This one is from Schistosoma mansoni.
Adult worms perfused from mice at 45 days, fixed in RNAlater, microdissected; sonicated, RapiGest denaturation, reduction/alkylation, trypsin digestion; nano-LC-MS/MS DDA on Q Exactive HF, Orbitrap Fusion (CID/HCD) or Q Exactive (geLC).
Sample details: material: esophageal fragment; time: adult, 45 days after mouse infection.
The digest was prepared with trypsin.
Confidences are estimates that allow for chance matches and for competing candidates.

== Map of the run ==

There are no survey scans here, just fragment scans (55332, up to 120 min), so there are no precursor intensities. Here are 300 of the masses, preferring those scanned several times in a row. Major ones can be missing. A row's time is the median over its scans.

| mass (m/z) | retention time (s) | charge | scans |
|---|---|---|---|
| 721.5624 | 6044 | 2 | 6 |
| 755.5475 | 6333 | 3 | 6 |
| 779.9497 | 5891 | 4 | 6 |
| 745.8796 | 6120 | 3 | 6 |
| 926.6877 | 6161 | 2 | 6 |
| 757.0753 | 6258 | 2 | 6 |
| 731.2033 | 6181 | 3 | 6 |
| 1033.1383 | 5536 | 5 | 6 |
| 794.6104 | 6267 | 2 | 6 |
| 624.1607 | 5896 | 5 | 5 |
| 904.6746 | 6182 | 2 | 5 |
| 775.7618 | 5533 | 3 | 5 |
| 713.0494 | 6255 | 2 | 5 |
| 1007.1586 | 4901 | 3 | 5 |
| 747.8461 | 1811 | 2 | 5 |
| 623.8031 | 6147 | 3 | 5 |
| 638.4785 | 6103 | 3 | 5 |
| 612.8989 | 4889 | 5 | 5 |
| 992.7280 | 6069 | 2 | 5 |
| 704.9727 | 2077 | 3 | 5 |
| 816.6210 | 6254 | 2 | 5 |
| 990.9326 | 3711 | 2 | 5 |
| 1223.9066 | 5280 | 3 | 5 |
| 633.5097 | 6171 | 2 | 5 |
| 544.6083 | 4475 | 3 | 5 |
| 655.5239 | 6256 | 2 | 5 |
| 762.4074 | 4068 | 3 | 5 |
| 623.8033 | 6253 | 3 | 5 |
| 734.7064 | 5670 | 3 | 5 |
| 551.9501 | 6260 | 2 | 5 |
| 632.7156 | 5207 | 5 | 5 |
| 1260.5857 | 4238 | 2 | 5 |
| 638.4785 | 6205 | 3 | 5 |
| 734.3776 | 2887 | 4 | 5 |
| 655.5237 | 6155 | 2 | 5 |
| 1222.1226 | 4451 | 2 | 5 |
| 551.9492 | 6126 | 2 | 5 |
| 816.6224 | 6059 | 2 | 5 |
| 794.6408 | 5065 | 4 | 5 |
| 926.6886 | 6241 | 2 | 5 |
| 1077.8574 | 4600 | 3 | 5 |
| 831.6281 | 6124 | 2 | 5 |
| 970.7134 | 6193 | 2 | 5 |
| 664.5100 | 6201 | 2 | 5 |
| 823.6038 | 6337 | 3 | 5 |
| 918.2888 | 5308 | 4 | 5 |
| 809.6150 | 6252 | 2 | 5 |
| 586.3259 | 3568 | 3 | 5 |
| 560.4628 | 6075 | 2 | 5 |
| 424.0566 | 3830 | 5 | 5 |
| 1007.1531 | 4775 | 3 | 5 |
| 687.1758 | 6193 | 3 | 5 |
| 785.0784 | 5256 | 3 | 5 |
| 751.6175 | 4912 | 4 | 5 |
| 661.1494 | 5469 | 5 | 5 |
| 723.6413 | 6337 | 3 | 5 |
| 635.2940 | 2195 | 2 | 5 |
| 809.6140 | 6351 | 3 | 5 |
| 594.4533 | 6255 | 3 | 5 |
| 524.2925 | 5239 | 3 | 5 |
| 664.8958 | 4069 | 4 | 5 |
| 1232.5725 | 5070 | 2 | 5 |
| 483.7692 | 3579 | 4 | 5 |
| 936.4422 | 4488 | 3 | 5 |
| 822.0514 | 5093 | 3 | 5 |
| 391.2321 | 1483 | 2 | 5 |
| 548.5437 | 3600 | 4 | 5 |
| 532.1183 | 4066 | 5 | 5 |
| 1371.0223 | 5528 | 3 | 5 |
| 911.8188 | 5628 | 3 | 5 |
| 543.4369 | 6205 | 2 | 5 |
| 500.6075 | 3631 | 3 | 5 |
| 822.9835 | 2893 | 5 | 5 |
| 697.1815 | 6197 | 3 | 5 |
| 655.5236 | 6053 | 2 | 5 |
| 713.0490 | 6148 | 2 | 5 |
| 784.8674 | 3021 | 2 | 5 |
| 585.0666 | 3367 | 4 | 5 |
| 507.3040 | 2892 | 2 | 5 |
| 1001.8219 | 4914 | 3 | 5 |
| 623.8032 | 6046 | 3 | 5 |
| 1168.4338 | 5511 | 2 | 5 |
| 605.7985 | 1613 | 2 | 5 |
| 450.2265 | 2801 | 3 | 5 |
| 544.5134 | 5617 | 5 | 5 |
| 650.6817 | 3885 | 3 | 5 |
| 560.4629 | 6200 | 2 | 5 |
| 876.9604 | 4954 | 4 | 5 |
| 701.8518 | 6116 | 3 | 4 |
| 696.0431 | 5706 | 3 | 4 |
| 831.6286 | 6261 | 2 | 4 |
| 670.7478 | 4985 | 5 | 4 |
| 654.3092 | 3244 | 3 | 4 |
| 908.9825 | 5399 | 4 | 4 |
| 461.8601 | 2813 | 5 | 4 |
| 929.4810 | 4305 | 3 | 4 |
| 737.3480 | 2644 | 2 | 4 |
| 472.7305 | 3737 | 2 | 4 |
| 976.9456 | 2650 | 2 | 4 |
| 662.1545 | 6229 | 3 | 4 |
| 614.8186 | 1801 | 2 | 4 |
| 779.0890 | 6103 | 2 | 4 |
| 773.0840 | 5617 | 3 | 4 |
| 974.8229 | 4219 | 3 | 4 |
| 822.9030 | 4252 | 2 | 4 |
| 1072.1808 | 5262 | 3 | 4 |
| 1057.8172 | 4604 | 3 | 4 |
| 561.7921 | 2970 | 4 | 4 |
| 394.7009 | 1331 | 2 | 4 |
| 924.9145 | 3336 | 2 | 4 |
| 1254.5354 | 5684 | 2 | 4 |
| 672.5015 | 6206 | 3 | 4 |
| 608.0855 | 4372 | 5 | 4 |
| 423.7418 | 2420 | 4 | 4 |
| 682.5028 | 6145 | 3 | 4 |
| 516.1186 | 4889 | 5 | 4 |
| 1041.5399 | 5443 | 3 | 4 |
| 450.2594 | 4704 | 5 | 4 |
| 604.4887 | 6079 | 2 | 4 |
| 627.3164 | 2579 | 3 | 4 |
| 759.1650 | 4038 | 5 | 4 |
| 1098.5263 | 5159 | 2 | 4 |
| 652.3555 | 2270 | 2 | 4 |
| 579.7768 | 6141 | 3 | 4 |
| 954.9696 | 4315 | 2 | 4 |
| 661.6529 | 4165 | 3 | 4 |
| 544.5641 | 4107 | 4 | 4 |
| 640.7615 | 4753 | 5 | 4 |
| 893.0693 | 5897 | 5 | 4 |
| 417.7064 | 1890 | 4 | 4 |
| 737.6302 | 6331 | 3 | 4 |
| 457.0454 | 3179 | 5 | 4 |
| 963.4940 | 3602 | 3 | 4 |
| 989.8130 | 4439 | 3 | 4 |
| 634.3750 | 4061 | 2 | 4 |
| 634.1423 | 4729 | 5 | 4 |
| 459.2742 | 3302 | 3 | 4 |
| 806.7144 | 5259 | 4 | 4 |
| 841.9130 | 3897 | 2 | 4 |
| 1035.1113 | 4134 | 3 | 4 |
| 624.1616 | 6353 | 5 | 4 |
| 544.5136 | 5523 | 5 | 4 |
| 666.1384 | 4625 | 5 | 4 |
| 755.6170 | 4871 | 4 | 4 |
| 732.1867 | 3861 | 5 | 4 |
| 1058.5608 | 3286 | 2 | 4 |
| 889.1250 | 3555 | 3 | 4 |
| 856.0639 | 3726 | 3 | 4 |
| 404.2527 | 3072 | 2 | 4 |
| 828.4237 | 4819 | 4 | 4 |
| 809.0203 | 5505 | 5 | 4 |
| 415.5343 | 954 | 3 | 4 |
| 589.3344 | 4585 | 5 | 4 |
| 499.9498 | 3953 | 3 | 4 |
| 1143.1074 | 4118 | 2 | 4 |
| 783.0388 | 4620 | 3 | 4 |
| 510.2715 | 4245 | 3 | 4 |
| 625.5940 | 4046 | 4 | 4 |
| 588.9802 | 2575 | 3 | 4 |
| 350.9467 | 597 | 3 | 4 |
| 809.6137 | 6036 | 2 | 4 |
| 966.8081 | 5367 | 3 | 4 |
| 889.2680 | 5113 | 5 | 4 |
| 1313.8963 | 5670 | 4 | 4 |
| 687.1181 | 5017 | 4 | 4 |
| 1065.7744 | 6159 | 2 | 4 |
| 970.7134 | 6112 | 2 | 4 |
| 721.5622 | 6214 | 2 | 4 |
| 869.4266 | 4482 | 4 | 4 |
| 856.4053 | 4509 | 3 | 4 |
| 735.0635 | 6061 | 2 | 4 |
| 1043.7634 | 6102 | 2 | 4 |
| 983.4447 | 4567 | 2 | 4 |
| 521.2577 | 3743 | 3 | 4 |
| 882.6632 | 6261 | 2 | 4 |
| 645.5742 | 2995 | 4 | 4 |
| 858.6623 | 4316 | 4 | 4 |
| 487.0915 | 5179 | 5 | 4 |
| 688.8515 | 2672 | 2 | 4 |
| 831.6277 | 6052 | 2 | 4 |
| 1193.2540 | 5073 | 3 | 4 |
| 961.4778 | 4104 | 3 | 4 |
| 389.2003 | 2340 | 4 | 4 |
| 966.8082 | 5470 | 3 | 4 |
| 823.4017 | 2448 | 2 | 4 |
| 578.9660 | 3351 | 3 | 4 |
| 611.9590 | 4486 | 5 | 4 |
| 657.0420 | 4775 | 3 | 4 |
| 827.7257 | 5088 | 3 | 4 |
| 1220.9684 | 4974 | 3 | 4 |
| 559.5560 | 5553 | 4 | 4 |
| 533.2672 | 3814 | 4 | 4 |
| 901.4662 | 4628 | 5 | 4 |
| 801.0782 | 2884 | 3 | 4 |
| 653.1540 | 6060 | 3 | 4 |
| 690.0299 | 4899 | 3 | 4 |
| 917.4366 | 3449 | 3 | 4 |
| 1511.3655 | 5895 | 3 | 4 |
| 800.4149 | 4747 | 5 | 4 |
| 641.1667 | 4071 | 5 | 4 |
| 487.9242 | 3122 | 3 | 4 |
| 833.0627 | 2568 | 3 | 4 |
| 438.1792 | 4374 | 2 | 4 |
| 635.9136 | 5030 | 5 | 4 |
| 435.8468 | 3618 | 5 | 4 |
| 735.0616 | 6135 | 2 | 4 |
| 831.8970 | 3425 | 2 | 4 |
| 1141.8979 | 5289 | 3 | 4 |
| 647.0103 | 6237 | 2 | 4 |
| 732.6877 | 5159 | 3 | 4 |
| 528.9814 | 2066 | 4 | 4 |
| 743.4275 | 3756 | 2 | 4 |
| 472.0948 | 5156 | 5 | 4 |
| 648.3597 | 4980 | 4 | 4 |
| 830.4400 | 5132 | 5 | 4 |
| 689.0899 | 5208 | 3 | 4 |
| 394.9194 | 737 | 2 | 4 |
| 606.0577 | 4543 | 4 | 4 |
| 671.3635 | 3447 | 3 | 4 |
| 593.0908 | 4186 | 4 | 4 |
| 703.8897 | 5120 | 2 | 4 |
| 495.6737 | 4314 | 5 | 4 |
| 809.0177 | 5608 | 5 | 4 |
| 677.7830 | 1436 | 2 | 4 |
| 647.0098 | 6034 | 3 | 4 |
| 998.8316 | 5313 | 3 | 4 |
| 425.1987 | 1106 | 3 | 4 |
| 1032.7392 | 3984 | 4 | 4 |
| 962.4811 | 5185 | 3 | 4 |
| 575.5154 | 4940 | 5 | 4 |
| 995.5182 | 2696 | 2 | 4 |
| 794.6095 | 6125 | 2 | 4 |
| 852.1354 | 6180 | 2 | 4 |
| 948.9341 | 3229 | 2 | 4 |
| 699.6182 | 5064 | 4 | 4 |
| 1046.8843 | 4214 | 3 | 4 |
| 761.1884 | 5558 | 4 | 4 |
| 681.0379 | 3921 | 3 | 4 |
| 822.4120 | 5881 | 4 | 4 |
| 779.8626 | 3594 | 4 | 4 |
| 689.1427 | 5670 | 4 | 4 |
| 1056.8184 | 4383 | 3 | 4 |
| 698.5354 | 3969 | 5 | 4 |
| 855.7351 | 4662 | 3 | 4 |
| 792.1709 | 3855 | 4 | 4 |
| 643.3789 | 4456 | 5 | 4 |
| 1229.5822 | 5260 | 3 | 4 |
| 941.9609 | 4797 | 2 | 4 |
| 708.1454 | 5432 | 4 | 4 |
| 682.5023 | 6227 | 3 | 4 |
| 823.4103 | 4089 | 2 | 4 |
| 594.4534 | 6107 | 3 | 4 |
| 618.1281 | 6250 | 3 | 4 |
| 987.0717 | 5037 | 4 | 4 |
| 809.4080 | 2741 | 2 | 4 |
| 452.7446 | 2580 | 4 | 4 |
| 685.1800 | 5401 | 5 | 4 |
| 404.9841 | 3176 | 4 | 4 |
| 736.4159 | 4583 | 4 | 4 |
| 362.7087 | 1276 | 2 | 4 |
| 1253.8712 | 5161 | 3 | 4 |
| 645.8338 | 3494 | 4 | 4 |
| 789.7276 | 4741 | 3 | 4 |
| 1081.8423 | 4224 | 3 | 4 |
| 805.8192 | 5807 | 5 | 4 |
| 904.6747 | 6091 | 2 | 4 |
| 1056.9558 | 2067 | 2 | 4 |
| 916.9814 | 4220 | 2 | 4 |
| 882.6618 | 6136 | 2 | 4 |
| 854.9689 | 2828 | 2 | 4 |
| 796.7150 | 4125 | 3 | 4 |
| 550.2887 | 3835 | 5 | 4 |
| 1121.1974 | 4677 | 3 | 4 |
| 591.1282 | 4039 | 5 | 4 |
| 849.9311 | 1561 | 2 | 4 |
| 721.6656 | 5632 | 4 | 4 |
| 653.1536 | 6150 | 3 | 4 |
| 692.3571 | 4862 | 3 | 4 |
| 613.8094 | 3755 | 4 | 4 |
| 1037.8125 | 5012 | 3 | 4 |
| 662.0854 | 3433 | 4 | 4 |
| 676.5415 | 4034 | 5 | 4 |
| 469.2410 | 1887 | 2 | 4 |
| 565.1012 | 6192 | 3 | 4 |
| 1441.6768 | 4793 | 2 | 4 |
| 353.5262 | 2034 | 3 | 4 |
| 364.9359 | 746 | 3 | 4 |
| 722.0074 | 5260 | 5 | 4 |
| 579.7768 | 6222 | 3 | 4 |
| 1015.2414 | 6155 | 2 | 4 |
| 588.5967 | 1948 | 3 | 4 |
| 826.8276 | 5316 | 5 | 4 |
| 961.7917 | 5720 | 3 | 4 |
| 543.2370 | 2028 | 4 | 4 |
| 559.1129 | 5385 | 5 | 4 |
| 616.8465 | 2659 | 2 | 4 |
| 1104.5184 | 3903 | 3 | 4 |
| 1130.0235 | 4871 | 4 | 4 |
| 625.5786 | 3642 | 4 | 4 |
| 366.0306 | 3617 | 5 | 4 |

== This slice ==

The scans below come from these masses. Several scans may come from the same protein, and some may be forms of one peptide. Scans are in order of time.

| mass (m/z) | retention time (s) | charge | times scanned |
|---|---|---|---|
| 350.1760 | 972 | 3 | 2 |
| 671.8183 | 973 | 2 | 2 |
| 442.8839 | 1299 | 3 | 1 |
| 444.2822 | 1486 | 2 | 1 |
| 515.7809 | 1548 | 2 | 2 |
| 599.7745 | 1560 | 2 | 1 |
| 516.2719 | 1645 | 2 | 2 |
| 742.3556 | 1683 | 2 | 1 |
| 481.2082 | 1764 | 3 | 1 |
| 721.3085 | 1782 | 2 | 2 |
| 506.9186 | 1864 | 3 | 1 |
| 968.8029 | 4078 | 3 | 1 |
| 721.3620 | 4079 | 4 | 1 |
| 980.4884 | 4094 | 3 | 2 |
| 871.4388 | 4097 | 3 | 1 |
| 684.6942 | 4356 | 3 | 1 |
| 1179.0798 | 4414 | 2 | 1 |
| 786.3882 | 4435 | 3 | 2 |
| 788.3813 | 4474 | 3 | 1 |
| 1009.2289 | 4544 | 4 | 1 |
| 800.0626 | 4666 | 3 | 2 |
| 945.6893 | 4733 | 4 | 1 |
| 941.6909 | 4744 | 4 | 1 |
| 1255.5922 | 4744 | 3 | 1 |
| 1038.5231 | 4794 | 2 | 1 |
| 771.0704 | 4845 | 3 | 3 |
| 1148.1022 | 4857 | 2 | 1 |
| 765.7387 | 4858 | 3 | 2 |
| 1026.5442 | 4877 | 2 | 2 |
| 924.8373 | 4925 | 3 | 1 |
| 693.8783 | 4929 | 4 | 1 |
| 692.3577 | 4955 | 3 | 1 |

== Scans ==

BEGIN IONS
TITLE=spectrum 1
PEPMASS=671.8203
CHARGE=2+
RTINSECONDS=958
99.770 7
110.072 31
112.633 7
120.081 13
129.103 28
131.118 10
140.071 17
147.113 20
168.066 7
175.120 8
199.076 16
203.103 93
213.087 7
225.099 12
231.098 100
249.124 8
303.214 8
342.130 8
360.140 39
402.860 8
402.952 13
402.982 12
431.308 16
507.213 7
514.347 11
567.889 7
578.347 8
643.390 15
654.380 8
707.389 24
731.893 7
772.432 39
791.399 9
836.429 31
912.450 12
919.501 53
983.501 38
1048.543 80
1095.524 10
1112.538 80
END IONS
Peptide matches:
#1 TEEFEEM[+15.9949]KRK (0.99)
Labelled peaks: 120.081 immonium F, 129.103 y1-18, 147.113 y1, 203.103 a2, 213.087 b2-18, 231.098 b2, 303.214 y2, 342.130 b3-18, 360.140 b3, 431.308 y3, 507.213 b4, 514.347 y4-64, 578.347 y4, 643.390 y5-64, 707.389 y5, 772.432 y6-64, 836.429 y6, 919.501 y7-64, 983.501 y7, 1048.543 y8-64, 1095.524 y8-17, 1112.538 y8

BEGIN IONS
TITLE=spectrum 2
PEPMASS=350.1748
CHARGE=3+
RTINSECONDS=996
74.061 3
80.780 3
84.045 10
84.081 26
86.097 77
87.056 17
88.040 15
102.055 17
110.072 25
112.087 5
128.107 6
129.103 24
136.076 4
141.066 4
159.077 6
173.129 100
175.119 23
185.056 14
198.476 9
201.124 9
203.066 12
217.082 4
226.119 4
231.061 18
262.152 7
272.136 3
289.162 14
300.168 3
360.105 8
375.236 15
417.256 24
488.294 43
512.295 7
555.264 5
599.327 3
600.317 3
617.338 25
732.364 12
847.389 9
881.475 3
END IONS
Peptide matches:
#1 SLDDEAKNR with an M+1 precursor (0.99)
Labelled peaks: 84.045 immonium E-18, 84.081 immonium K-17, 86.097 immonium L/I, 87.056 immonium N, 88.040 immonium D, 102.055 immonium E, 112.087 immonium R-17, 173.129 a2, 175.119 y1, 201.124 b2, 203.066 internal-DD-28, 231.061 internal-DD, 272.136 y2-17, 289.162 y2, 300.168 y5-18(2+), 360.105 internal-DDE, 417.256 y3, 488.294 y4, 599.327 y5-18, 617.338 y5, 732.364 y6, 847.389 y7

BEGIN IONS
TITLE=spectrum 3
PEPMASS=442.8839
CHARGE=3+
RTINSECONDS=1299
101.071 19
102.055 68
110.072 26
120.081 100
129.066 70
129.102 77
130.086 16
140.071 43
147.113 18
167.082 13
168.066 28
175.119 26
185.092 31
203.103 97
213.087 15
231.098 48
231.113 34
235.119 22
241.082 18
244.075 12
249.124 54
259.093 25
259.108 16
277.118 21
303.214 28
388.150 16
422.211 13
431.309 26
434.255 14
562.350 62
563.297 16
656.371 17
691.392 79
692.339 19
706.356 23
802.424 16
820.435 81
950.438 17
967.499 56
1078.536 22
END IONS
Against scan 1, this peptide measures about 16.00 Da lighter. Shared peaks include that scan's b2, y1, y2 and y3. Moved by the same mass: scan 1's y4 to 562.350, y5 to 691.392, y6 to 820.435, y7 to 967.499.
Peptide matches:
#1 TEEFEEMKRK (0.99)
Labelled peaks: 102.055 immonium E, 120.081 immonium F, 129.102 y1-18, 130.086 y1-17, 147.113 y1, 203.103 a2, 213.087 b2-18, 231.098 b2, 241.082 internal-EE-18, 249.124 internal-EF-28, 259.093 internal-EE, 259.108 internal-EF-18, 277.118 internal-EF, 303.214 y2, 431.309 y3, 562.350 y4, 691.392 y5, 802.424 y6-18, 820.435 y6, 967.499 y7, 1078.536 y8-18

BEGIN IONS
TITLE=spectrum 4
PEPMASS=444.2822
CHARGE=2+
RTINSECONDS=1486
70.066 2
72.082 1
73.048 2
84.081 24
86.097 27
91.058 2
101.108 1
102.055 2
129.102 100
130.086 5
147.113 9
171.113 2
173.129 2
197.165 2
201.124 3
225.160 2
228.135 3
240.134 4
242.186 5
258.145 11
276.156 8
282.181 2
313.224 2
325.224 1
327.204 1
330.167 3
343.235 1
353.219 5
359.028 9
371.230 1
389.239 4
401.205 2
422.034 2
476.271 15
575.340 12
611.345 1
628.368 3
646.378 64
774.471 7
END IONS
Peptide matches:
#1 LKAVSLEK (0.99)
Labelled peaks: 72.082 immonium V, 84.081 immonium K-17, 86.097 immonium L/I, 101.108 immonium K, 102.055 immonium E, 129.102 y1-18, 130.086 y1-17, 147.113 y1, 171.113 internal-AV, 173.129 internal-SL-28, 201.124 internal-SL, 225.160 b2-17, 242.186 b2, 258.145 y2-18, 276.156 y2, 313.224 b3, 330.167 internal-SLE, 371.230 b7(2+), 389.239 y3, 476.271 y4, 575.340 y5, 628.368 y6-18, 646.378 y6, 774.471 y7

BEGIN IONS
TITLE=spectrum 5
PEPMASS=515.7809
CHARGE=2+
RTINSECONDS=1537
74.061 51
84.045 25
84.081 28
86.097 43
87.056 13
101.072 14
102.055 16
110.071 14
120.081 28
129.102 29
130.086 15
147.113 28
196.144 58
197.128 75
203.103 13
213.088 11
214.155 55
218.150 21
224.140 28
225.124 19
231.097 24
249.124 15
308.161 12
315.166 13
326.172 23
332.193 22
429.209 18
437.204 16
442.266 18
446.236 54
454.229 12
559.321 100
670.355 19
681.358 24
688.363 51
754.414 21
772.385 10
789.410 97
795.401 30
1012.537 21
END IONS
Peptide matches:
#1 QLTELNNAK (0.99)
Labelled peaks: 74.061 immonium T, 84.045 immonium E-18, 84.081 immonium K-17, 86.097 immonium L/I, 87.056 immonium N, 101.072 a1, 102.055 immonium E, 129.102 y1-18, 130.086 y1-17, 147.113 y1, 203.103 internal-TE-28, 213.088 internal-TE-18, 214.155 a2, 218.150 y2, 224.140 b2-18, 225.124 b2-17, 231.097 internal-TE, 315.166 y3-17, 326.172 b3-17, 332.193 y3, 429.209 y4-17, 446.236 y4, 454.229 b4-18, 559.321 y5, 670.355 y6-18, 681.358 b6-18, 688.363 y6, 772.385 y7-17, 789.410 y7, 795.401 b7-18

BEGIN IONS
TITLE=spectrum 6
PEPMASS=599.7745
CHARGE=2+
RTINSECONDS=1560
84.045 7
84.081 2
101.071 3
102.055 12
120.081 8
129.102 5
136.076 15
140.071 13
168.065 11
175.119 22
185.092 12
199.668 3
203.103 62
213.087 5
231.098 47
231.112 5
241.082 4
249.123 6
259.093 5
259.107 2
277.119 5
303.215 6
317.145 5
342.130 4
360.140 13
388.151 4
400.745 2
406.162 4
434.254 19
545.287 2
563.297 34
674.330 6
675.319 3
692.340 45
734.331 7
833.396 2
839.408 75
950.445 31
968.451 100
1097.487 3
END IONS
Against scan 3, this peptide measures about 128.10 Da lighter. Shared peaks include that scan's b2. Moved by the same mass: scan 3's y2 to 175.119 (y1 here), y3 to 303.215 (y2 here), y4 to 434.254 (y3 here), y5 to 563.297 (y4 here), y6 to 692.340 (y5 here).
Peptide matches:
#1 TEEFEEMKR (0.99)
Labelled peaks: 84.045 immonium E-18, 84.081 immonium K-17, 102.055 immonium E, 120.081 immonium F, 175.119 y1, 203.103 a2, 213.087 b2-18, 231.098 b2, 241.082 internal-EE-18, 249.123 internal-EF-28, 259.093 internal-EE, 259.107 internal-EF-18, 277.119 internal-EF, 303.215 y2, 342.130 b3-18, 360.140 b3, 388.151 internal-EEF-18, 406.162 internal-EEF, 434.254 y3, 545.287 y4-18, 563.297 y4, 674.330 y5-18, 675.319 y5-17, 692.340 y5, 839.408 y6, 950.445 y7-18, 968.451 y7, 1097.487 y8

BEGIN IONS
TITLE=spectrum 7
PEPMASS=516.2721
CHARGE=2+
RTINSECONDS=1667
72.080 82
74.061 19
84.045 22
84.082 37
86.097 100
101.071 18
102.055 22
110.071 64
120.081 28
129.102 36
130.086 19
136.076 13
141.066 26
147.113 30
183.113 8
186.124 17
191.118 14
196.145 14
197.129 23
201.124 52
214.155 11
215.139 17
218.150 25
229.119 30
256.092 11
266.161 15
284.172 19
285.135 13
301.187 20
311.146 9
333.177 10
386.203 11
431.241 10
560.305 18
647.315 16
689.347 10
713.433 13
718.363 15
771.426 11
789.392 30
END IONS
Relative to scan 5, this peptide measures about 0.98 Da heavier. Shared peaks include that scan's y1 and y2. Shifted by that mass: scan 5's y3 to 333.177, y5 to 560.305, y6 to 689.347.
Peptide matches:
#1 QLTELNN[+0.9840]AK (0.95)
Labelled peaks: 74.061 immonium T, 84.045 immonium E-18, 84.082 immonium K-17, 86.097 immonium L/I, 101.071 a1, 102.055 immonium E, 129.102 y1-18, 130.086 y1-17, 147.113 y1, 201.124 y2-17, 214.155 a2, 218.150 y2, 333.177 y3, 560.305 y5, 689.347 y6

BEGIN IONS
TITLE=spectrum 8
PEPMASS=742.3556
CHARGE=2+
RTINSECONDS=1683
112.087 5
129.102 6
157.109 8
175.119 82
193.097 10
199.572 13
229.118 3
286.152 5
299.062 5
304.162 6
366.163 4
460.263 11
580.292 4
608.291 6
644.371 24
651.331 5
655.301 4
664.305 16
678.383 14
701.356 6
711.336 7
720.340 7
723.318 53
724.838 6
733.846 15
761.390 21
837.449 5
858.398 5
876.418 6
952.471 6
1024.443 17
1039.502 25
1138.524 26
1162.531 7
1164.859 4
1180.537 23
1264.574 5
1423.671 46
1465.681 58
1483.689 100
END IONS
Peptide matches:
#1 ITELEDTAERER with a sodium ion in place of a proton (+21.982 Da) (unlocalised) (0.90)
Labelled peaks: 112.087 immonium R-17, 157.109 y1-18, 175.119 y1, 286.152 y2-18, 304.162 y2, 366.163 b3, 460.263 y3, 580.292 a5, 608.291 b5, 655.301 b11(2+), 723.318 b6, 733.846 parent-17(2+), 761.390 y6, 876.418 y7, 1024.443 b9, 1162.531 b10-18, 1180.537 b10

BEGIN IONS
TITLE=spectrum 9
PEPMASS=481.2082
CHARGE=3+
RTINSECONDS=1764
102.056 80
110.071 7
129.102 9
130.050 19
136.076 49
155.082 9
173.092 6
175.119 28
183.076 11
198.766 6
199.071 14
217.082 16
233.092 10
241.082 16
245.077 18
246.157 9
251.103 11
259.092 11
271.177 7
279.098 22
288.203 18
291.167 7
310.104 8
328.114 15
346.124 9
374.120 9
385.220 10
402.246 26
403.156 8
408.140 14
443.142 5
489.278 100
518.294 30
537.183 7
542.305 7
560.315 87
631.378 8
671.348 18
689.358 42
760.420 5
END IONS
Peptide matches:
#1 YDEESEEASNLR (0.99)
Labelled peaks: 102.056 immonium E, 136.076 immonium Y, 175.119 y1, 199.071 internal-ES-18, 217.082 internal-ES, 241.082 internal-EE-18, 245.077 internal-DE, 251.103 a2, 259.092 internal-EE, 271.177 y2-17, 279.098 b2, 288.203 y2, 328.114 internal-EES-18, 346.124 internal-EES, 374.120 internal-DEE, 385.220 y3-17, 402.246 y3, 408.140 b3, 489.278 y4, 537.183 b4, 542.305 y5-18, 560.315 y5, 671.348 y6-18, 689.358 y6
Further peaks fit a co-eluting peptide: EAEIGGLSGK/2 at m/z 480.75, with 291.167 y3, 518.294 y6, 631.378 y7, 760.420 y8

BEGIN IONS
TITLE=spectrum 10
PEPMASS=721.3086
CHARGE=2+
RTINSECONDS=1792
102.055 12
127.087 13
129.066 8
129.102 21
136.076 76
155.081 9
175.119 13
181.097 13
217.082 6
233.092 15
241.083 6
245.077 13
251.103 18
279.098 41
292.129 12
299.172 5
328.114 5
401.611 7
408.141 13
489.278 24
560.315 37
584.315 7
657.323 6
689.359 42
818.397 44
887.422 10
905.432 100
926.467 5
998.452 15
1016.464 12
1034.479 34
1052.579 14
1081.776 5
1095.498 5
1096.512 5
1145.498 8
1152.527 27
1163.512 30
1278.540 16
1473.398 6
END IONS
The same neutral mass as scan 9, at another charge and at about the same time. Shared peaks include that scan's b2, b3, y1, y4, y5 and y6.
Peptide matches:
#1 YDEESEEASNLR (0.99)
Labelled peaks: 102.055 immonium E, 136.076 immonium Y, 175.119 y1, 217.082 internal-ES, 245.077 internal-DE, 251.103 a2, 279.098 b2, 408.141 b3, 489.278 y4, 560.315 y5, 689.359 y6, 818.397 y7, 887.422 y8-18, 905.432 y8, 1016.464 y9-18, 1034.479 y9, 1145.498 y10-18, 1163.512 y10, 1278.540 y11

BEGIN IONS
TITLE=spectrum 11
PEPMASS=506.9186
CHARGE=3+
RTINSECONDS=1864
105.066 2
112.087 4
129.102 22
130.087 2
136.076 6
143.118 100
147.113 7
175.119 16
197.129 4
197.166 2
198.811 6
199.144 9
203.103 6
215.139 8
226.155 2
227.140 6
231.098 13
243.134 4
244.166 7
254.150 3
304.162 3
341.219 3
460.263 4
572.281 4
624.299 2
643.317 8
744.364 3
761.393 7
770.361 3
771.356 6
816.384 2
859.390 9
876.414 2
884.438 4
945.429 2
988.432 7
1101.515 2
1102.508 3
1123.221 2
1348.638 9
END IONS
Against scan 8, the neutral mass is about 35.04 Da heavier. Recurring here: that scan's y1, y2, y3, y6 and y7.
Peptide matches:
#1 [+57.0215]-ITELEDTAERER (0.90)
Labelled peaks: 112.087 immonium R-17, 143.118 a1, 175.119 y1, 203.103 internal-TE-28, 215.139 internal-EL-28, 231.098 internal-TE, 243.134 internal-EL, 244.166 a2, 254.150 b2-18, 304.162 y2, 460.263 y3, 572.281 y4-17, 624.299 y10(2+), 744.364 y6-17, 761.393 y6, 876.414 y7, 988.432 y8-17, 1101.515 y9-17, 1348.638 y11

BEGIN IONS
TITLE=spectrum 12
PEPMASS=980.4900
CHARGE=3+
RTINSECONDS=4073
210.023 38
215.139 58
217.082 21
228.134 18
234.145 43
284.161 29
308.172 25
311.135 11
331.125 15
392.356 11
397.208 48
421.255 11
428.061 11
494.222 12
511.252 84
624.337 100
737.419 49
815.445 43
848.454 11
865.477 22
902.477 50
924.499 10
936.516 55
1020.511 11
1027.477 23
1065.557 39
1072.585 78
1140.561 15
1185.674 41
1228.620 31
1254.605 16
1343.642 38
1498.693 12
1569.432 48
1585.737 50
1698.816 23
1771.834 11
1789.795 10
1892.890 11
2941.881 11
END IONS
Peptide matches:
#1 LTSENFELLH[+57.0215]INQDYEAQILNYSK (0.65)
Labelled peaks: 215.139 b2, 217.082 internal-SE, 228.134 internal-IN, 234.145 y2, 284.161 b3-18, 308.172 internal-LH[+57.0215], 331.125 internal-SEN, 397.208 y3, 421.255 internal-LLH[+57.0215], 494.222 y4-17, 511.252 y4, 624.337 y5, 737.419 y6, 848.454 y7-17, 865.477 y7, 936.516 y8, 1065.557 y9, 1228.620 y10, 1343.642 y11, 1585.737 y13, 1698.816 y14

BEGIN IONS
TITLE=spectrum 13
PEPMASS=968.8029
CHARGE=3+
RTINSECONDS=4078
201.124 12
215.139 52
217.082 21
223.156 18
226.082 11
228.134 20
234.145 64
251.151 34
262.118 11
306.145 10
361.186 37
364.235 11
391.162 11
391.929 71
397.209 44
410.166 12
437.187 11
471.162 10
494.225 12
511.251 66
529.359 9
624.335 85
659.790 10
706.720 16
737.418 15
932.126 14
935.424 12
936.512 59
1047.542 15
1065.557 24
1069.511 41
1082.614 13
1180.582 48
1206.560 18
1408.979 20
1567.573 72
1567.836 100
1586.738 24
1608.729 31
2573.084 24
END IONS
Peptide matches:
#1 LTSENFELLHINQDYEAQILNYSK + a sodium ion in place of a proton (+21.982 Da) (site open) (0.40)
Labelled peaks: 215.139 b2, 217.082 internal-SE, 223.156 internal-LH-28, 228.134 internal-IN, 234.145 y2, 251.151 internal-LH, 262.118 internal-NF, 364.235 internal-LLH, 391.162 internal-ENF, 397.209 y3, 494.225 y4-17, 511.251 y4, 624.335 y5, 737.418 y6, 936.512 y8, 1047.542 y9-18, 1065.557 y9, 1069.511 b9, 1180.582 y19(2+), 1206.560 b10

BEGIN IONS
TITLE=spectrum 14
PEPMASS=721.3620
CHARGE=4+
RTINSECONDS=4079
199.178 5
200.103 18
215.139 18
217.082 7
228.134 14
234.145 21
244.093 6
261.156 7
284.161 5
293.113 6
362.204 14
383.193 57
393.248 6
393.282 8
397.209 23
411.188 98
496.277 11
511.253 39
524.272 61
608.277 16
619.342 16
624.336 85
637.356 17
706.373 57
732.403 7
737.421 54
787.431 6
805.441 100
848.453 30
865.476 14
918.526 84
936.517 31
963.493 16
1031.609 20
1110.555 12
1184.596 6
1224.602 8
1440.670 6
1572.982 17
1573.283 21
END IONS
Peptide matches:
#1 LTSENFELLHINQDYEAQILNYSK (0.90)
Labelled peaks: 200.103 internal-AQ, 215.139 b2, 217.082 internal-SE, 228.134 internal-IN, 234.145 y2, 244.093 internal-EN, 284.161 b3-18, 293.113 internal-YE, 397.209 y3, 511.253 y4, 624.336 y5, 737.421 y6, 848.453 y7-17, 865.476 y7, 936.517 y8, 1184.596 b10

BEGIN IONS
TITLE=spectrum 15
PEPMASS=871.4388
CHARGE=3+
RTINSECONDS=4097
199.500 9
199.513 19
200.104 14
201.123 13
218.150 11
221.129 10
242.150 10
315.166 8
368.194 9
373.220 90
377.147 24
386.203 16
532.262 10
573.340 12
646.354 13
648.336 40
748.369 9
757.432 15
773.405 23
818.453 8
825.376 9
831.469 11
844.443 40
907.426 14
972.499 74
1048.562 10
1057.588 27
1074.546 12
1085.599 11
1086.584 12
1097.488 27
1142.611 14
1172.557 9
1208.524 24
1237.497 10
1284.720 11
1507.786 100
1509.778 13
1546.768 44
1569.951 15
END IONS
Peptide matches:
#1 NRFNLQAQLTSLQMDYDNLQAK with an M+1 precursor (0.90)
Labelled peaks: 201.123 y2-17, 218.150 y2, 532.262 b4, 573.340 y5, 773.405 b6, 844.443 b7, 972.499 b8, 1097.488 y9, 1208.524 y10-17

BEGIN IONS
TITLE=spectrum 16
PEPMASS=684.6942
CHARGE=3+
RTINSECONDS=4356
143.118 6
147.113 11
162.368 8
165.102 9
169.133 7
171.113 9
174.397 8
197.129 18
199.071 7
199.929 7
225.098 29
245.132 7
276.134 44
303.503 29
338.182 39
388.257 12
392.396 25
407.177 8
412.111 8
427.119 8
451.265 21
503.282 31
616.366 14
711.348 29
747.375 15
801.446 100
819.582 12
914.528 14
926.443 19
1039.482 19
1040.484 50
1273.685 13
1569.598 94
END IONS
Peptide matches:
#1 SHLIMEVDNVLGQLDGALK (0.90)
Labelled peaks: 143.118 internal-LG-28, 147.113 y1, 171.113 internal-LG, 225.098 b2, 245.132 internal-IM, 338.182 b3, 388.257 y4, 451.265 b4, 503.282 y5, 616.366 y6, 711.348 b6, 801.446 y8, 914.528 y9, 1039.482 b9

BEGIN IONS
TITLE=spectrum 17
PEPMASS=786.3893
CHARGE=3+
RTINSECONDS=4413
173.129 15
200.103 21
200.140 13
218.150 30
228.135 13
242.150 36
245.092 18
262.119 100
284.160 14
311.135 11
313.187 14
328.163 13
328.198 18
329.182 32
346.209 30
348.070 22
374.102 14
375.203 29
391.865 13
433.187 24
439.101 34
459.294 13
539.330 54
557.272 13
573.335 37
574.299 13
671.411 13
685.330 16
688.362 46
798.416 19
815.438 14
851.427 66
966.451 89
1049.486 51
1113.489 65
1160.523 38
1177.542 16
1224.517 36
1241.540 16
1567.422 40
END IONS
Peptide matches:
#1 FNLQAQLTSLQM[+15.9949]DYDNLQAK (0.99)
Labelled peaks: 200.103 internal-QA, 200.140 y2-18, 218.150 y2, 228.135 internal-NL, 242.150 internal-LQ, 245.092 b2-17, 262.119 b2, 313.187 internal-LQA, 328.163 internal-QAQ, 328.198 y3-18, 329.182 y3-17, 346.209 y3, 375.203 b3, 459.294 y4, 557.272 b5-17, 573.335 y5, 574.299 b5, 685.330 b6-17, 688.362 y6, 798.416 b7-17, 815.438 b7, 851.427 y7, 966.451 y8, 1049.486 y9-64, 1113.489 y9, 1177.542 y10-64, 1224.517 y10-17, 1241.540 y10

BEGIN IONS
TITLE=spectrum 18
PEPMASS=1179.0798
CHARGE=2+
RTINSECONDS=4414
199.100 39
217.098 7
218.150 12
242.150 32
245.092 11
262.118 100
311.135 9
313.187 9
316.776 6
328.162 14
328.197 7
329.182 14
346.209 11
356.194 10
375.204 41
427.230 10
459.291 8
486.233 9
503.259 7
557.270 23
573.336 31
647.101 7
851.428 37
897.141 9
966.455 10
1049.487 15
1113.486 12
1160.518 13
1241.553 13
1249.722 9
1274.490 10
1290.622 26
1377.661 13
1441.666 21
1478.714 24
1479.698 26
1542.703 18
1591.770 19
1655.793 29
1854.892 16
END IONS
Same neutral mass as scan 17, at another charge and at about the same time. The peaks in common include that scan's y2, y3, y4, y5, y7, y8, y9 and y10.
Peptide matches:
#1 FNLQAQLTSLQM[+15.9949]DYDNLQAK (0.99)
Labelled peaks: 218.150 y2, 242.150 internal-LQ, 245.092 b2-17, 262.118 b2, 313.187 internal-LQA, 328.162 internal-QAQ, 328.197 y3-18, 329.182 y3-17, 346.209 y3, 356.194 internal-NLQ, 375.204 b3, 427.230 internal-NLQA, 459.291 y4, 486.233 b4-17, 503.259 b4, 557.270 b5-17, 573.336 y5, 851.428 y7, 966.455 y8, 1049.487 y9-64, 1113.486 y9, 1241.553 y10, 1377.661 y12-64, 1441.666 y12, 1478.714 y13-64, 1542.703 y13, 1655.793 y14, 1854.892 y16

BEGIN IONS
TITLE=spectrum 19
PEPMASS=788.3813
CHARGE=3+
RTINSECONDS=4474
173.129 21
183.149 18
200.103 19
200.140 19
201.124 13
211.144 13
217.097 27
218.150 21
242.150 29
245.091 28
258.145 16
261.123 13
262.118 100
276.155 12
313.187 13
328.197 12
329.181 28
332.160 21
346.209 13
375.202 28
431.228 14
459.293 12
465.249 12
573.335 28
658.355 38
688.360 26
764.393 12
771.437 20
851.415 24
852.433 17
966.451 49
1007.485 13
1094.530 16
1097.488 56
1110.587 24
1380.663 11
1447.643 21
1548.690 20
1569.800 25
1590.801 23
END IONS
Peptide matches: not identified

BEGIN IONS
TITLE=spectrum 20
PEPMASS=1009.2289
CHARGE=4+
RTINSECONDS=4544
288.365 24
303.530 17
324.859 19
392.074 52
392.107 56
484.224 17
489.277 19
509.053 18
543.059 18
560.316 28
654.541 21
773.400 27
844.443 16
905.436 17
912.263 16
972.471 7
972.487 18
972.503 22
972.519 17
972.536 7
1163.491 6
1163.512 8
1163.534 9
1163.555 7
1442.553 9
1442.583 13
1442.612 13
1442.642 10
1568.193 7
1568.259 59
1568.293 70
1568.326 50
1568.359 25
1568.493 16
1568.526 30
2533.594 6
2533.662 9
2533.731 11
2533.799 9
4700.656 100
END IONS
Compared with scan 10, this peptide measures about 2592.28 Da heavier. The peaks in common include scan 10's y4, y5, y8 and y10.
Peptide matches:
#1 NRFNLQAQLTSLQMDYDNLQAKYDEESEEASNLR (0.60)
Labelled peaks: 489.277 y4, 560.316 y5, 773.400 b6, 844.443 b7, 905.436 y8, 972.503 b8, 1163.512 y10

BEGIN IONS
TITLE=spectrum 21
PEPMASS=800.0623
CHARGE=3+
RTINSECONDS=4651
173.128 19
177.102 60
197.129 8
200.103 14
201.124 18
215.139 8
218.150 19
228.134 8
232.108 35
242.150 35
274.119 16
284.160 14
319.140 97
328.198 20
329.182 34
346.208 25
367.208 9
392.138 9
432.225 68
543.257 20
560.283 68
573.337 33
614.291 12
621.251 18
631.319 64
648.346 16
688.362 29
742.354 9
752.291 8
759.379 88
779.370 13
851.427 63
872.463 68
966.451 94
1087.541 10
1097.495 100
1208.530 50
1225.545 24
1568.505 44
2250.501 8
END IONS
Compared with scan 17, this peptide measures about 41.02 Da heavier. Shared peaks include scan 17's y2, y3, y5, y6, y7 and y8.
Peptide matches:
#1 [+57.0215]-FNLQAQLTSLQMDYDNLQAK (0.75)
Labelled peaks: 177.102 a1, 197.129 internal-LT-18, 200.103 internal-QA, 201.124 y2-17, 215.139 internal-LT, 218.150 y2, 228.134 internal-NL, 242.150 internal-LQ, 319.140 b2, 328.198 y3-18, 329.182 y3-17, 346.208 y3, 432.225 b3, 543.257 b4-17, 560.283 b4, 573.337 y5, 614.291 b5-17, 631.319 b5, 688.362 y6, 742.354 b6-17, 759.379 b6, 851.427 y7, 872.463 b7, 966.451 y8, 1097.495 y9, 1208.530 y10-17, 1225.545 y10

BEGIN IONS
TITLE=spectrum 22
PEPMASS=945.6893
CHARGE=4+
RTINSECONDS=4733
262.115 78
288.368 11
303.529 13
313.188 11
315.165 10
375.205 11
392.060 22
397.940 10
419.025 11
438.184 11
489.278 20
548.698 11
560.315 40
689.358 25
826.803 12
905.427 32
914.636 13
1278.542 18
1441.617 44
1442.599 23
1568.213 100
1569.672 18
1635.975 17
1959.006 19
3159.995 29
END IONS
Relative to scan 9, the neutral mass is about 2338.13 Da heavier. Shared peaks include that scan's y4, y5 and y6.
Peptide matches:
#1 FNLQAQLTSLQM[+15.9949]DYDNLQAKYDEESEEASNLR (0.90)
Labelled peaks: 262.115 b2, 313.188 internal-LQA, 315.165 internal-SNL, 375.205 b3, 489.278 y4, 560.315 y5, 689.358 y6, 905.427 y8, 1278.542 y11, 1441.617 y12, 1569.672 y13

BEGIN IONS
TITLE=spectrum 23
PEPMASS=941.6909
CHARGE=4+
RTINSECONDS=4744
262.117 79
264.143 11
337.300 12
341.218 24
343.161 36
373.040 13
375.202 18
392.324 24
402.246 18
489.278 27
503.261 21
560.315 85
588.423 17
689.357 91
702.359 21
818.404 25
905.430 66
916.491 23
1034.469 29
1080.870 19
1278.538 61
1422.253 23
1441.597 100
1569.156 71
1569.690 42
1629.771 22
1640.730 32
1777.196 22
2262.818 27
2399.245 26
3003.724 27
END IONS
Compared with scan 22, this peptide measures about 15.99 Da lighter. The peaks in common include that scan's b3, y4, y5, y6, y8, y11, y12 and y13.
Peptide matches:
#1 FNLQAQLTSLQMDYDNLQAKYDEESEEASNLR (0.99)
Labelled peaks: 262.117 b2, 343.161 internal-DNL, 375.202 b3, 402.246 y3, 489.278 y4, 503.261 b4, 560.315 y5, 689.357 y6, 702.359 b6, 818.404 y7, 905.430 y8, 916.491 b8, 1034.469 y9, 1278.538 y11, 1441.597 y12, 1569.690 y13, 1640.730 y14

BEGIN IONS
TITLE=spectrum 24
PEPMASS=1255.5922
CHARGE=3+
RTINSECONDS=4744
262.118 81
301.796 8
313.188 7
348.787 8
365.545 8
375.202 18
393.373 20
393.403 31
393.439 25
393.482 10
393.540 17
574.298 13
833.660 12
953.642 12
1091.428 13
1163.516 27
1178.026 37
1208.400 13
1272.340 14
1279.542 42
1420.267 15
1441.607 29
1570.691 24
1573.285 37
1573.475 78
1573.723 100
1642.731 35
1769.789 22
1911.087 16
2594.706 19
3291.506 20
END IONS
Peptide matches:
#1 FNLQAQLTSLQMDYDNLQAKYDEESEEASNLR with an M+1 precursor (0.55)
Labelled peaks: 262.118 b2, 313.188 internal-LQA, 375.202 b3, 574.298 b5, 1163.516 y10, 1441.607 y12

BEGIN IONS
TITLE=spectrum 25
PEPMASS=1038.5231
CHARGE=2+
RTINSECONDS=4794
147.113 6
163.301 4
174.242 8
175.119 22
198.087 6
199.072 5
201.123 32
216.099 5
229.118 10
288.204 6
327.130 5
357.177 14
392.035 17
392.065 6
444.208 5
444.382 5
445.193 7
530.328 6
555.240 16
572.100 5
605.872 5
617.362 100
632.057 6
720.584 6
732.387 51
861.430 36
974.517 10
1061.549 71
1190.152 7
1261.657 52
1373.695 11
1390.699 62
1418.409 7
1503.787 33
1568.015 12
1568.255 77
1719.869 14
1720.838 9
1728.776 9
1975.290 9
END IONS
Peptide matches:
#1 DLQSEIESLSLEN[+0.9840]SELIR (0.99)
Labelled peaks: 175.119 y1, 198.087 internal-QS-18, 201.123 a2, 216.099 internal-QS, 229.118 b2, 288.204 y2, 357.177 b3, 444.208 b4, 445.193 internal-SLEN[+0.9840], 530.328 y4, 555.240 b5-18, 617.362 y5, 732.387 y6, 861.430 y7, 974.517 y8, 1061.549 y9, 1261.657 y11, 1373.695 y12-17, 1390.699 y12, 1503.787 y13, 1719.869 y15

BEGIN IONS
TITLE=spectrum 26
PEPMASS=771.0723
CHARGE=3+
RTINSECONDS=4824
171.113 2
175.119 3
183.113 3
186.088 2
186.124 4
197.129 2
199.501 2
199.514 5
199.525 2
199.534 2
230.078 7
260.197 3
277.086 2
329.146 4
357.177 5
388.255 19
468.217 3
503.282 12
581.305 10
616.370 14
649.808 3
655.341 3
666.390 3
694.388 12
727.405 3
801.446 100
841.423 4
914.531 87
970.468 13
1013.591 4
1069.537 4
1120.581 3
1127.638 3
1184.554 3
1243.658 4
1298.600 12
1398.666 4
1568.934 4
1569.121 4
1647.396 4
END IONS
Against scan 16, this peptide measures about 259.13 Da heavier. Recurring here: scan 16's y4, y5, y6, y8 and y9. Shifted by that mass: that scan's b6 to 970.468 (b8 here), b9 to 1298.600 (b11 here).
Peptide matches:
#1 DKSHLIM[+15.9949]EVDNVLGQLDGALK (0.99)
Labelled peaks: 171.113 internal-LG, 186.088 internal-GQ, 230.078 internal-DN, 260.197 y2, 277.086 internal-M[+15.9949]E, 329.146 internal-VDN, 357.177 internal-QLD, 388.255 y4, 468.217 b4, 503.282 y5, 581.305 b5, 616.370 y6, 649.808 b11(2+), 666.390 a6, 694.388 b6, 727.405 y7-17, 801.446 y8, 841.423 b7, 914.531 y9, 970.468 b8, 1013.591 y10, 1069.537 b9, 1127.638 y11, 1184.554 b10, 1298.600 b11

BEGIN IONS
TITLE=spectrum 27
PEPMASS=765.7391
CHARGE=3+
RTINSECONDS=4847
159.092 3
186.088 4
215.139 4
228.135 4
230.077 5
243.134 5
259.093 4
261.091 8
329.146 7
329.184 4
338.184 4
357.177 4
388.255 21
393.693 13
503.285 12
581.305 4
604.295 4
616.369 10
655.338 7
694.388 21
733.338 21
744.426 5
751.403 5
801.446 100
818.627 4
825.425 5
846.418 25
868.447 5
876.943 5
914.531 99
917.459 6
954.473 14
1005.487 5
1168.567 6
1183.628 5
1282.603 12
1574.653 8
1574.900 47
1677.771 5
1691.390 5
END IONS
Relative to scan 26, this peptide measures about 16.00 Da lighter. Shared peaks include that scan's b5, b6, y4, y5, y6, y8 and y9. Moved by the same mass: scan 26's b7 to 825.425, b8 to 954.473, b10 to 1168.567, b11 to 1282.603.
Peptide matches:
#1 DKSHLIMEVDNVLGQLDGALK (0.99)
Labelled peaks: 186.088 internal-GQ, 230.077 internal-DN, 261.091 internal-ME, 329.146 internal-VDN, 338.184 internal-SHL, 357.177 internal-QLD, 388.255 y4, 503.285 y5, 581.305 b5, 616.369 y6, 694.388 b6, 744.426 y7, 801.446 y8, 825.425 b7, 914.531 y9, 954.473 b8, 1168.567 b10, 1282.603 b11

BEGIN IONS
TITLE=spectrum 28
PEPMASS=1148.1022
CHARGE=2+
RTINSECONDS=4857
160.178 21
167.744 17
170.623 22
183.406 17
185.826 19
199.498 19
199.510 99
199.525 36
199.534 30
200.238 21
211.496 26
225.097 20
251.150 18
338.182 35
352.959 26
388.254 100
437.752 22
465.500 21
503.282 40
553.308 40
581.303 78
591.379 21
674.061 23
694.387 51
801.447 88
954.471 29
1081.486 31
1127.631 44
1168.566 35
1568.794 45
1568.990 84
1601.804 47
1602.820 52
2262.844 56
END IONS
The same neutral mass as scan 27, at another charge and at about the same time. Shared peaks include that scan's b5, b6, b8, b10, y4, y5 and y8.
Peptide matches:
#1 DKSHLIMEVDNVLGQLDGALK (0.90)
Labelled peaks: 338.182 internal-SHL, 388.254 y4, 503.282 y5, 553.308 a5, 581.303 b5, 694.387 b6, 801.447 y8, 954.471 b8, 1127.631 y11, 1168.566 b10, 1601.804 y15, 1602.820 y15+i

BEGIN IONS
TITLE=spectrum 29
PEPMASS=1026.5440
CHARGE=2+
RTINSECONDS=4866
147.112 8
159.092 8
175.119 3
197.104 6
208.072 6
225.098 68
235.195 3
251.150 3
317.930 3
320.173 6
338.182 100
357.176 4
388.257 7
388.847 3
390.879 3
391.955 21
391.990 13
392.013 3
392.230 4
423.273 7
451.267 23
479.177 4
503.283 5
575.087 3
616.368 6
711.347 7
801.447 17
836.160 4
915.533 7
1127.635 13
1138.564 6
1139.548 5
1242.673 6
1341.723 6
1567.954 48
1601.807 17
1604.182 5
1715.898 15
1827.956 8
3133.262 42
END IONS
Same neutral mass as scan 16, in a different charge state, but 9 min later. Shared peaks include that scan's b3, b4, b6, y1, y4, y5, y6 and y8.
Peptide matches:
#1 SHLIMEVDNVLGQLDGALK (0.99)
Labelled peaks: 147.112 y1, 197.104 a2, 225.098 b2, 251.150 internal-HL, 320.173 b3-18, 338.182 b3, 357.176 internal-QLD, 388.257 y4, 423.273 a4, 451.267 b4, 503.283 y5, 616.368 y6, 711.347 b6, 801.447 y8, 1127.635 y11, 1138.564 b10, 1242.673 y12, 1341.723 y13, 1601.807 y15, 1827.956 y17

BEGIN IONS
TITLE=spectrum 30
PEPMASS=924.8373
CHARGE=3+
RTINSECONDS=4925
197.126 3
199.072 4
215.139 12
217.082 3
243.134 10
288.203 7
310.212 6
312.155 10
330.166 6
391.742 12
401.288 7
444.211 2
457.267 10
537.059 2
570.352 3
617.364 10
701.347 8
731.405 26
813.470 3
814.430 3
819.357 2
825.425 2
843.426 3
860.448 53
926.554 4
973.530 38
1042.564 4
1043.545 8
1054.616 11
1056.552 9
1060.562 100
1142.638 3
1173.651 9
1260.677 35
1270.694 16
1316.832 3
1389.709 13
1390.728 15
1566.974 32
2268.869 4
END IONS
Peptide matches:
#1 LTLEIKDLQSEIESLSLENSELIR (0.99)
Labelled peaks: 197.126 b2-18, 199.072 internal-SE-18, 215.139 b2, 217.082 internal-SE, 243.134 internal-LE, 288.203 y2, 310.212 b3-18, 312.155 internal-SEI-18, 330.166 internal-SEI, 401.288 y3, 444.211 internal-DLQS, 457.267 b4, 570.352 b5, 617.364 y5, 731.405 y6, 813.470 b7, 843.426 y7-17, 860.448 y7, 926.554 b8, 973.530 y8, 1042.564 y9-18, 1043.545 y9-17, 1054.616 b9, 1060.562 y9, 1173.651 y10, 1260.677 y11, 1270.694 b11, 1389.709 y12

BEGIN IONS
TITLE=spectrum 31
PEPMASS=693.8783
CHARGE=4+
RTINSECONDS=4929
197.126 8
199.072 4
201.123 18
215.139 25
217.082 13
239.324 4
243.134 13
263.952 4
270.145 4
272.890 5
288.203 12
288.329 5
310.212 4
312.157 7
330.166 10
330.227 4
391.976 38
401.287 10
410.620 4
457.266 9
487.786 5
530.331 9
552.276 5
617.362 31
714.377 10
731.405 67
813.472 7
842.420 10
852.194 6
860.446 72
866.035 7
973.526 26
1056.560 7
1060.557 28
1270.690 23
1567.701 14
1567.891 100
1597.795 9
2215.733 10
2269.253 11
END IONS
The same neutral mass as scan 30, in a different charge state and at about the same time. Shared peaks include that scan's b11, y2, y3, y5, y6, y7, y8 and y9.
Peptide matches:
#1 LTLEIKDLQSEIESLSLENSELIR (0.99)
Labelled peaks: 197.126 b2-18, 199.072 internal-SE-18, 201.123 internal-SL, 215.139 b2, 217.082 internal-SE, 243.134 internal-LE, 288.203 y2, 310.212 b3-18, 312.157 internal-SEI-18, 330.166 internal-SEI, 401.287 y3, 457.266 b4, 530.331 y4, 617.362 y5, 714.377 y6-17, 731.405 y6, 813.472 b7, 860.446 y7, 973.526 y8, 1060.557 y9, 1270.690 b11

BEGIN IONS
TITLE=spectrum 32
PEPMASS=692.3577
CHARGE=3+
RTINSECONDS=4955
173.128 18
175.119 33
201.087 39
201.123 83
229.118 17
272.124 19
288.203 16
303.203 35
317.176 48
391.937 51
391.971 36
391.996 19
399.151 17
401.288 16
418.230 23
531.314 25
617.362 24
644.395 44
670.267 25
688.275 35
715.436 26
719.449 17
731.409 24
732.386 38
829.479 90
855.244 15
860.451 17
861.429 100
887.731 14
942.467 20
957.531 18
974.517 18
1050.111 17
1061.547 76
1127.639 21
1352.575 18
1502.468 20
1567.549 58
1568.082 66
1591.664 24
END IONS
Against scan 25, the neutral mass is about 0.98 Da lighter. Recurring here: scan 25's b2, y1, y2 and y5. Moved by the same mass: that scan's y6 to 731.409, y7 to 860.451.
Peptide matches:
#1 DLQSEIESLSLENSELIR (0.90)
Labelled peaks: 175.119 y1, 201.123 a2, 229.118 b2, 288.203 y2, 401.288 y3, 617.362 y5, 731.409 y6, 860.451 y7

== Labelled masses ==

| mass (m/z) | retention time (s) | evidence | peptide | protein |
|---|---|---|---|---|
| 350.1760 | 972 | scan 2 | SLDDEAKNR with an M+1 precursor | Paramyosin (P06198) |
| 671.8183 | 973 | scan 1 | TEEFEEM[+15.9949]KRK | Paramyosin (P06198) |
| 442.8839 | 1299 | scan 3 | TEEFEEMKRK | Paramyosin (P06198) |
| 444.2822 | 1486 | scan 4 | LKAVSLEK | Paramyosin (P06198) |
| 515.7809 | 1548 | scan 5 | QLTELNNAK | Paramyosin (P06198) |
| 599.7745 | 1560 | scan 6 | TEEFEEMKR | Paramyosin (P06198) |
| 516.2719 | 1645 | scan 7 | QLTELNN[+0.9840]AK | Paramyosin (P06198) |
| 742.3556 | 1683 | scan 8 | ITELEDTAERER with a sodium ion in place of a proton (+21.982 Da); the site is not settled | Paramyosin (P06198) |
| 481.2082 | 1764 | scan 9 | YDEESEEASNLR | Paramyosin (P06198) |
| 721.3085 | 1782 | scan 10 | YDEESEEASNLR | Paramyosin (P06198) |
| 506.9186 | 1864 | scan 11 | [+57.0215]-ITELEDTAERER | Paramyosin (P06198) |
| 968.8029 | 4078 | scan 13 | LTSENFELLHINQDYEAQILNYSK with a sodium ion in place of a proton (+21.982 Da) (unlocalised) (only a guess) | Paramyosin (P06198), if the peptide is right |
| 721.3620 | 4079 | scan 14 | LTSENFELLHINQDYEAQILNYSK | Paramyosin (P06198) |
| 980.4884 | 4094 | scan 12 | LTSENFELLH[+57.0215]INQDYEAQILNYSK (uncertain) | Paramyosin (P06198), if the peptide is right |
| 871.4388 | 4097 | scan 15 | NRFNLQAQLTSLQMDYDNLQAK with an M+1 precursor | Paramyosin (P06198) |
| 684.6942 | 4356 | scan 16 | SHLIMEVDNVLGQLDGALK | Paramyosin (P06198) |
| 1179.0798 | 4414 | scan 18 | FNLQAQLTSLQM[+15.9949]DYDNLQAK | Paramyosin (P06198) |
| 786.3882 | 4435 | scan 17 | FNLQAQLTSLQM[+15.9949]DYDNLQAK | Paramyosin (P06198) |
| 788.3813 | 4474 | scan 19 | not assigned | - |
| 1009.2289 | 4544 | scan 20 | NRFNLQAQLTSLQMDYDNLQAKYDEESEEASNLR (uncertain) | Paramyosin (P06198), if the peptide is right |
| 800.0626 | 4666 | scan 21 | [+57.0215]-FNLQAQLTSLQMDYDNLQAK (uncertain) | Paramyosin (P06198), if the peptide is right |
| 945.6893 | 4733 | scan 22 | FNLQAQLTSLQM[+15.9949]DYDNLQAKYDEESEEASNLR | Paramyosin (P06198) |
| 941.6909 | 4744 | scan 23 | FNLQAQLTSLQMDYDNLQAKYDEESEEASNLR | Paramyosin (P06198) |
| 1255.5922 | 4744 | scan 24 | FNLQAQLTSLQMDYDNLQAKYDEESEEASNLR with an M+1 precursor (uncertain) | Paramyosin (P06198), if the peptide is right |
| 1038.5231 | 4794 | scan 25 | DLQSEIESLSLEN[+0.9840]SELIR | Paramyosin (P06198) |
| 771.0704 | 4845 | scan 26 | DKSHLIM[+15.9949]EVDNVLGQLDGALK | Paramyosin (P06198) |
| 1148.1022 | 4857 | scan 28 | DKSHLIMEVDNVLGQLDGALK | Paramyosin (P06198) |
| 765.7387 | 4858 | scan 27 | DKSHLIMEVDNVLGQLDGALK | Paramyosin (P06198) |
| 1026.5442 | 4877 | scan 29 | SHLIMEVDNVLGQLDGALK | Paramyosin (P06198) |
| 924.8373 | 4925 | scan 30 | LTLEIKDLQSEIESLSLENSELIR | Paramyosin (P06198) |
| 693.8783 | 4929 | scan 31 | LTLEIKDLQSEIESLSLENSELIR | Paramyosin (P06198) |
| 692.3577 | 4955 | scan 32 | DLQSEIESLSLENSELIR | Paramyosin (P06198) |

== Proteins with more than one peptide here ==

- Scans 1, 2, 3, 4, 5, 6, 7, 8, 9, 10, 11, 14, 15, 16, 17, 18, 22, 23, 25, 26, 27, 28, 29, 30, 31 and 32: 15 peptides of Paramyosin (P06198). These scans cover residues 136-156, 185-193, 196-219, 234-274, 299-308, 313-332 and 337-360 of its 866 residues. Scans 12, 13, 20, 21 and 24 may belong here too.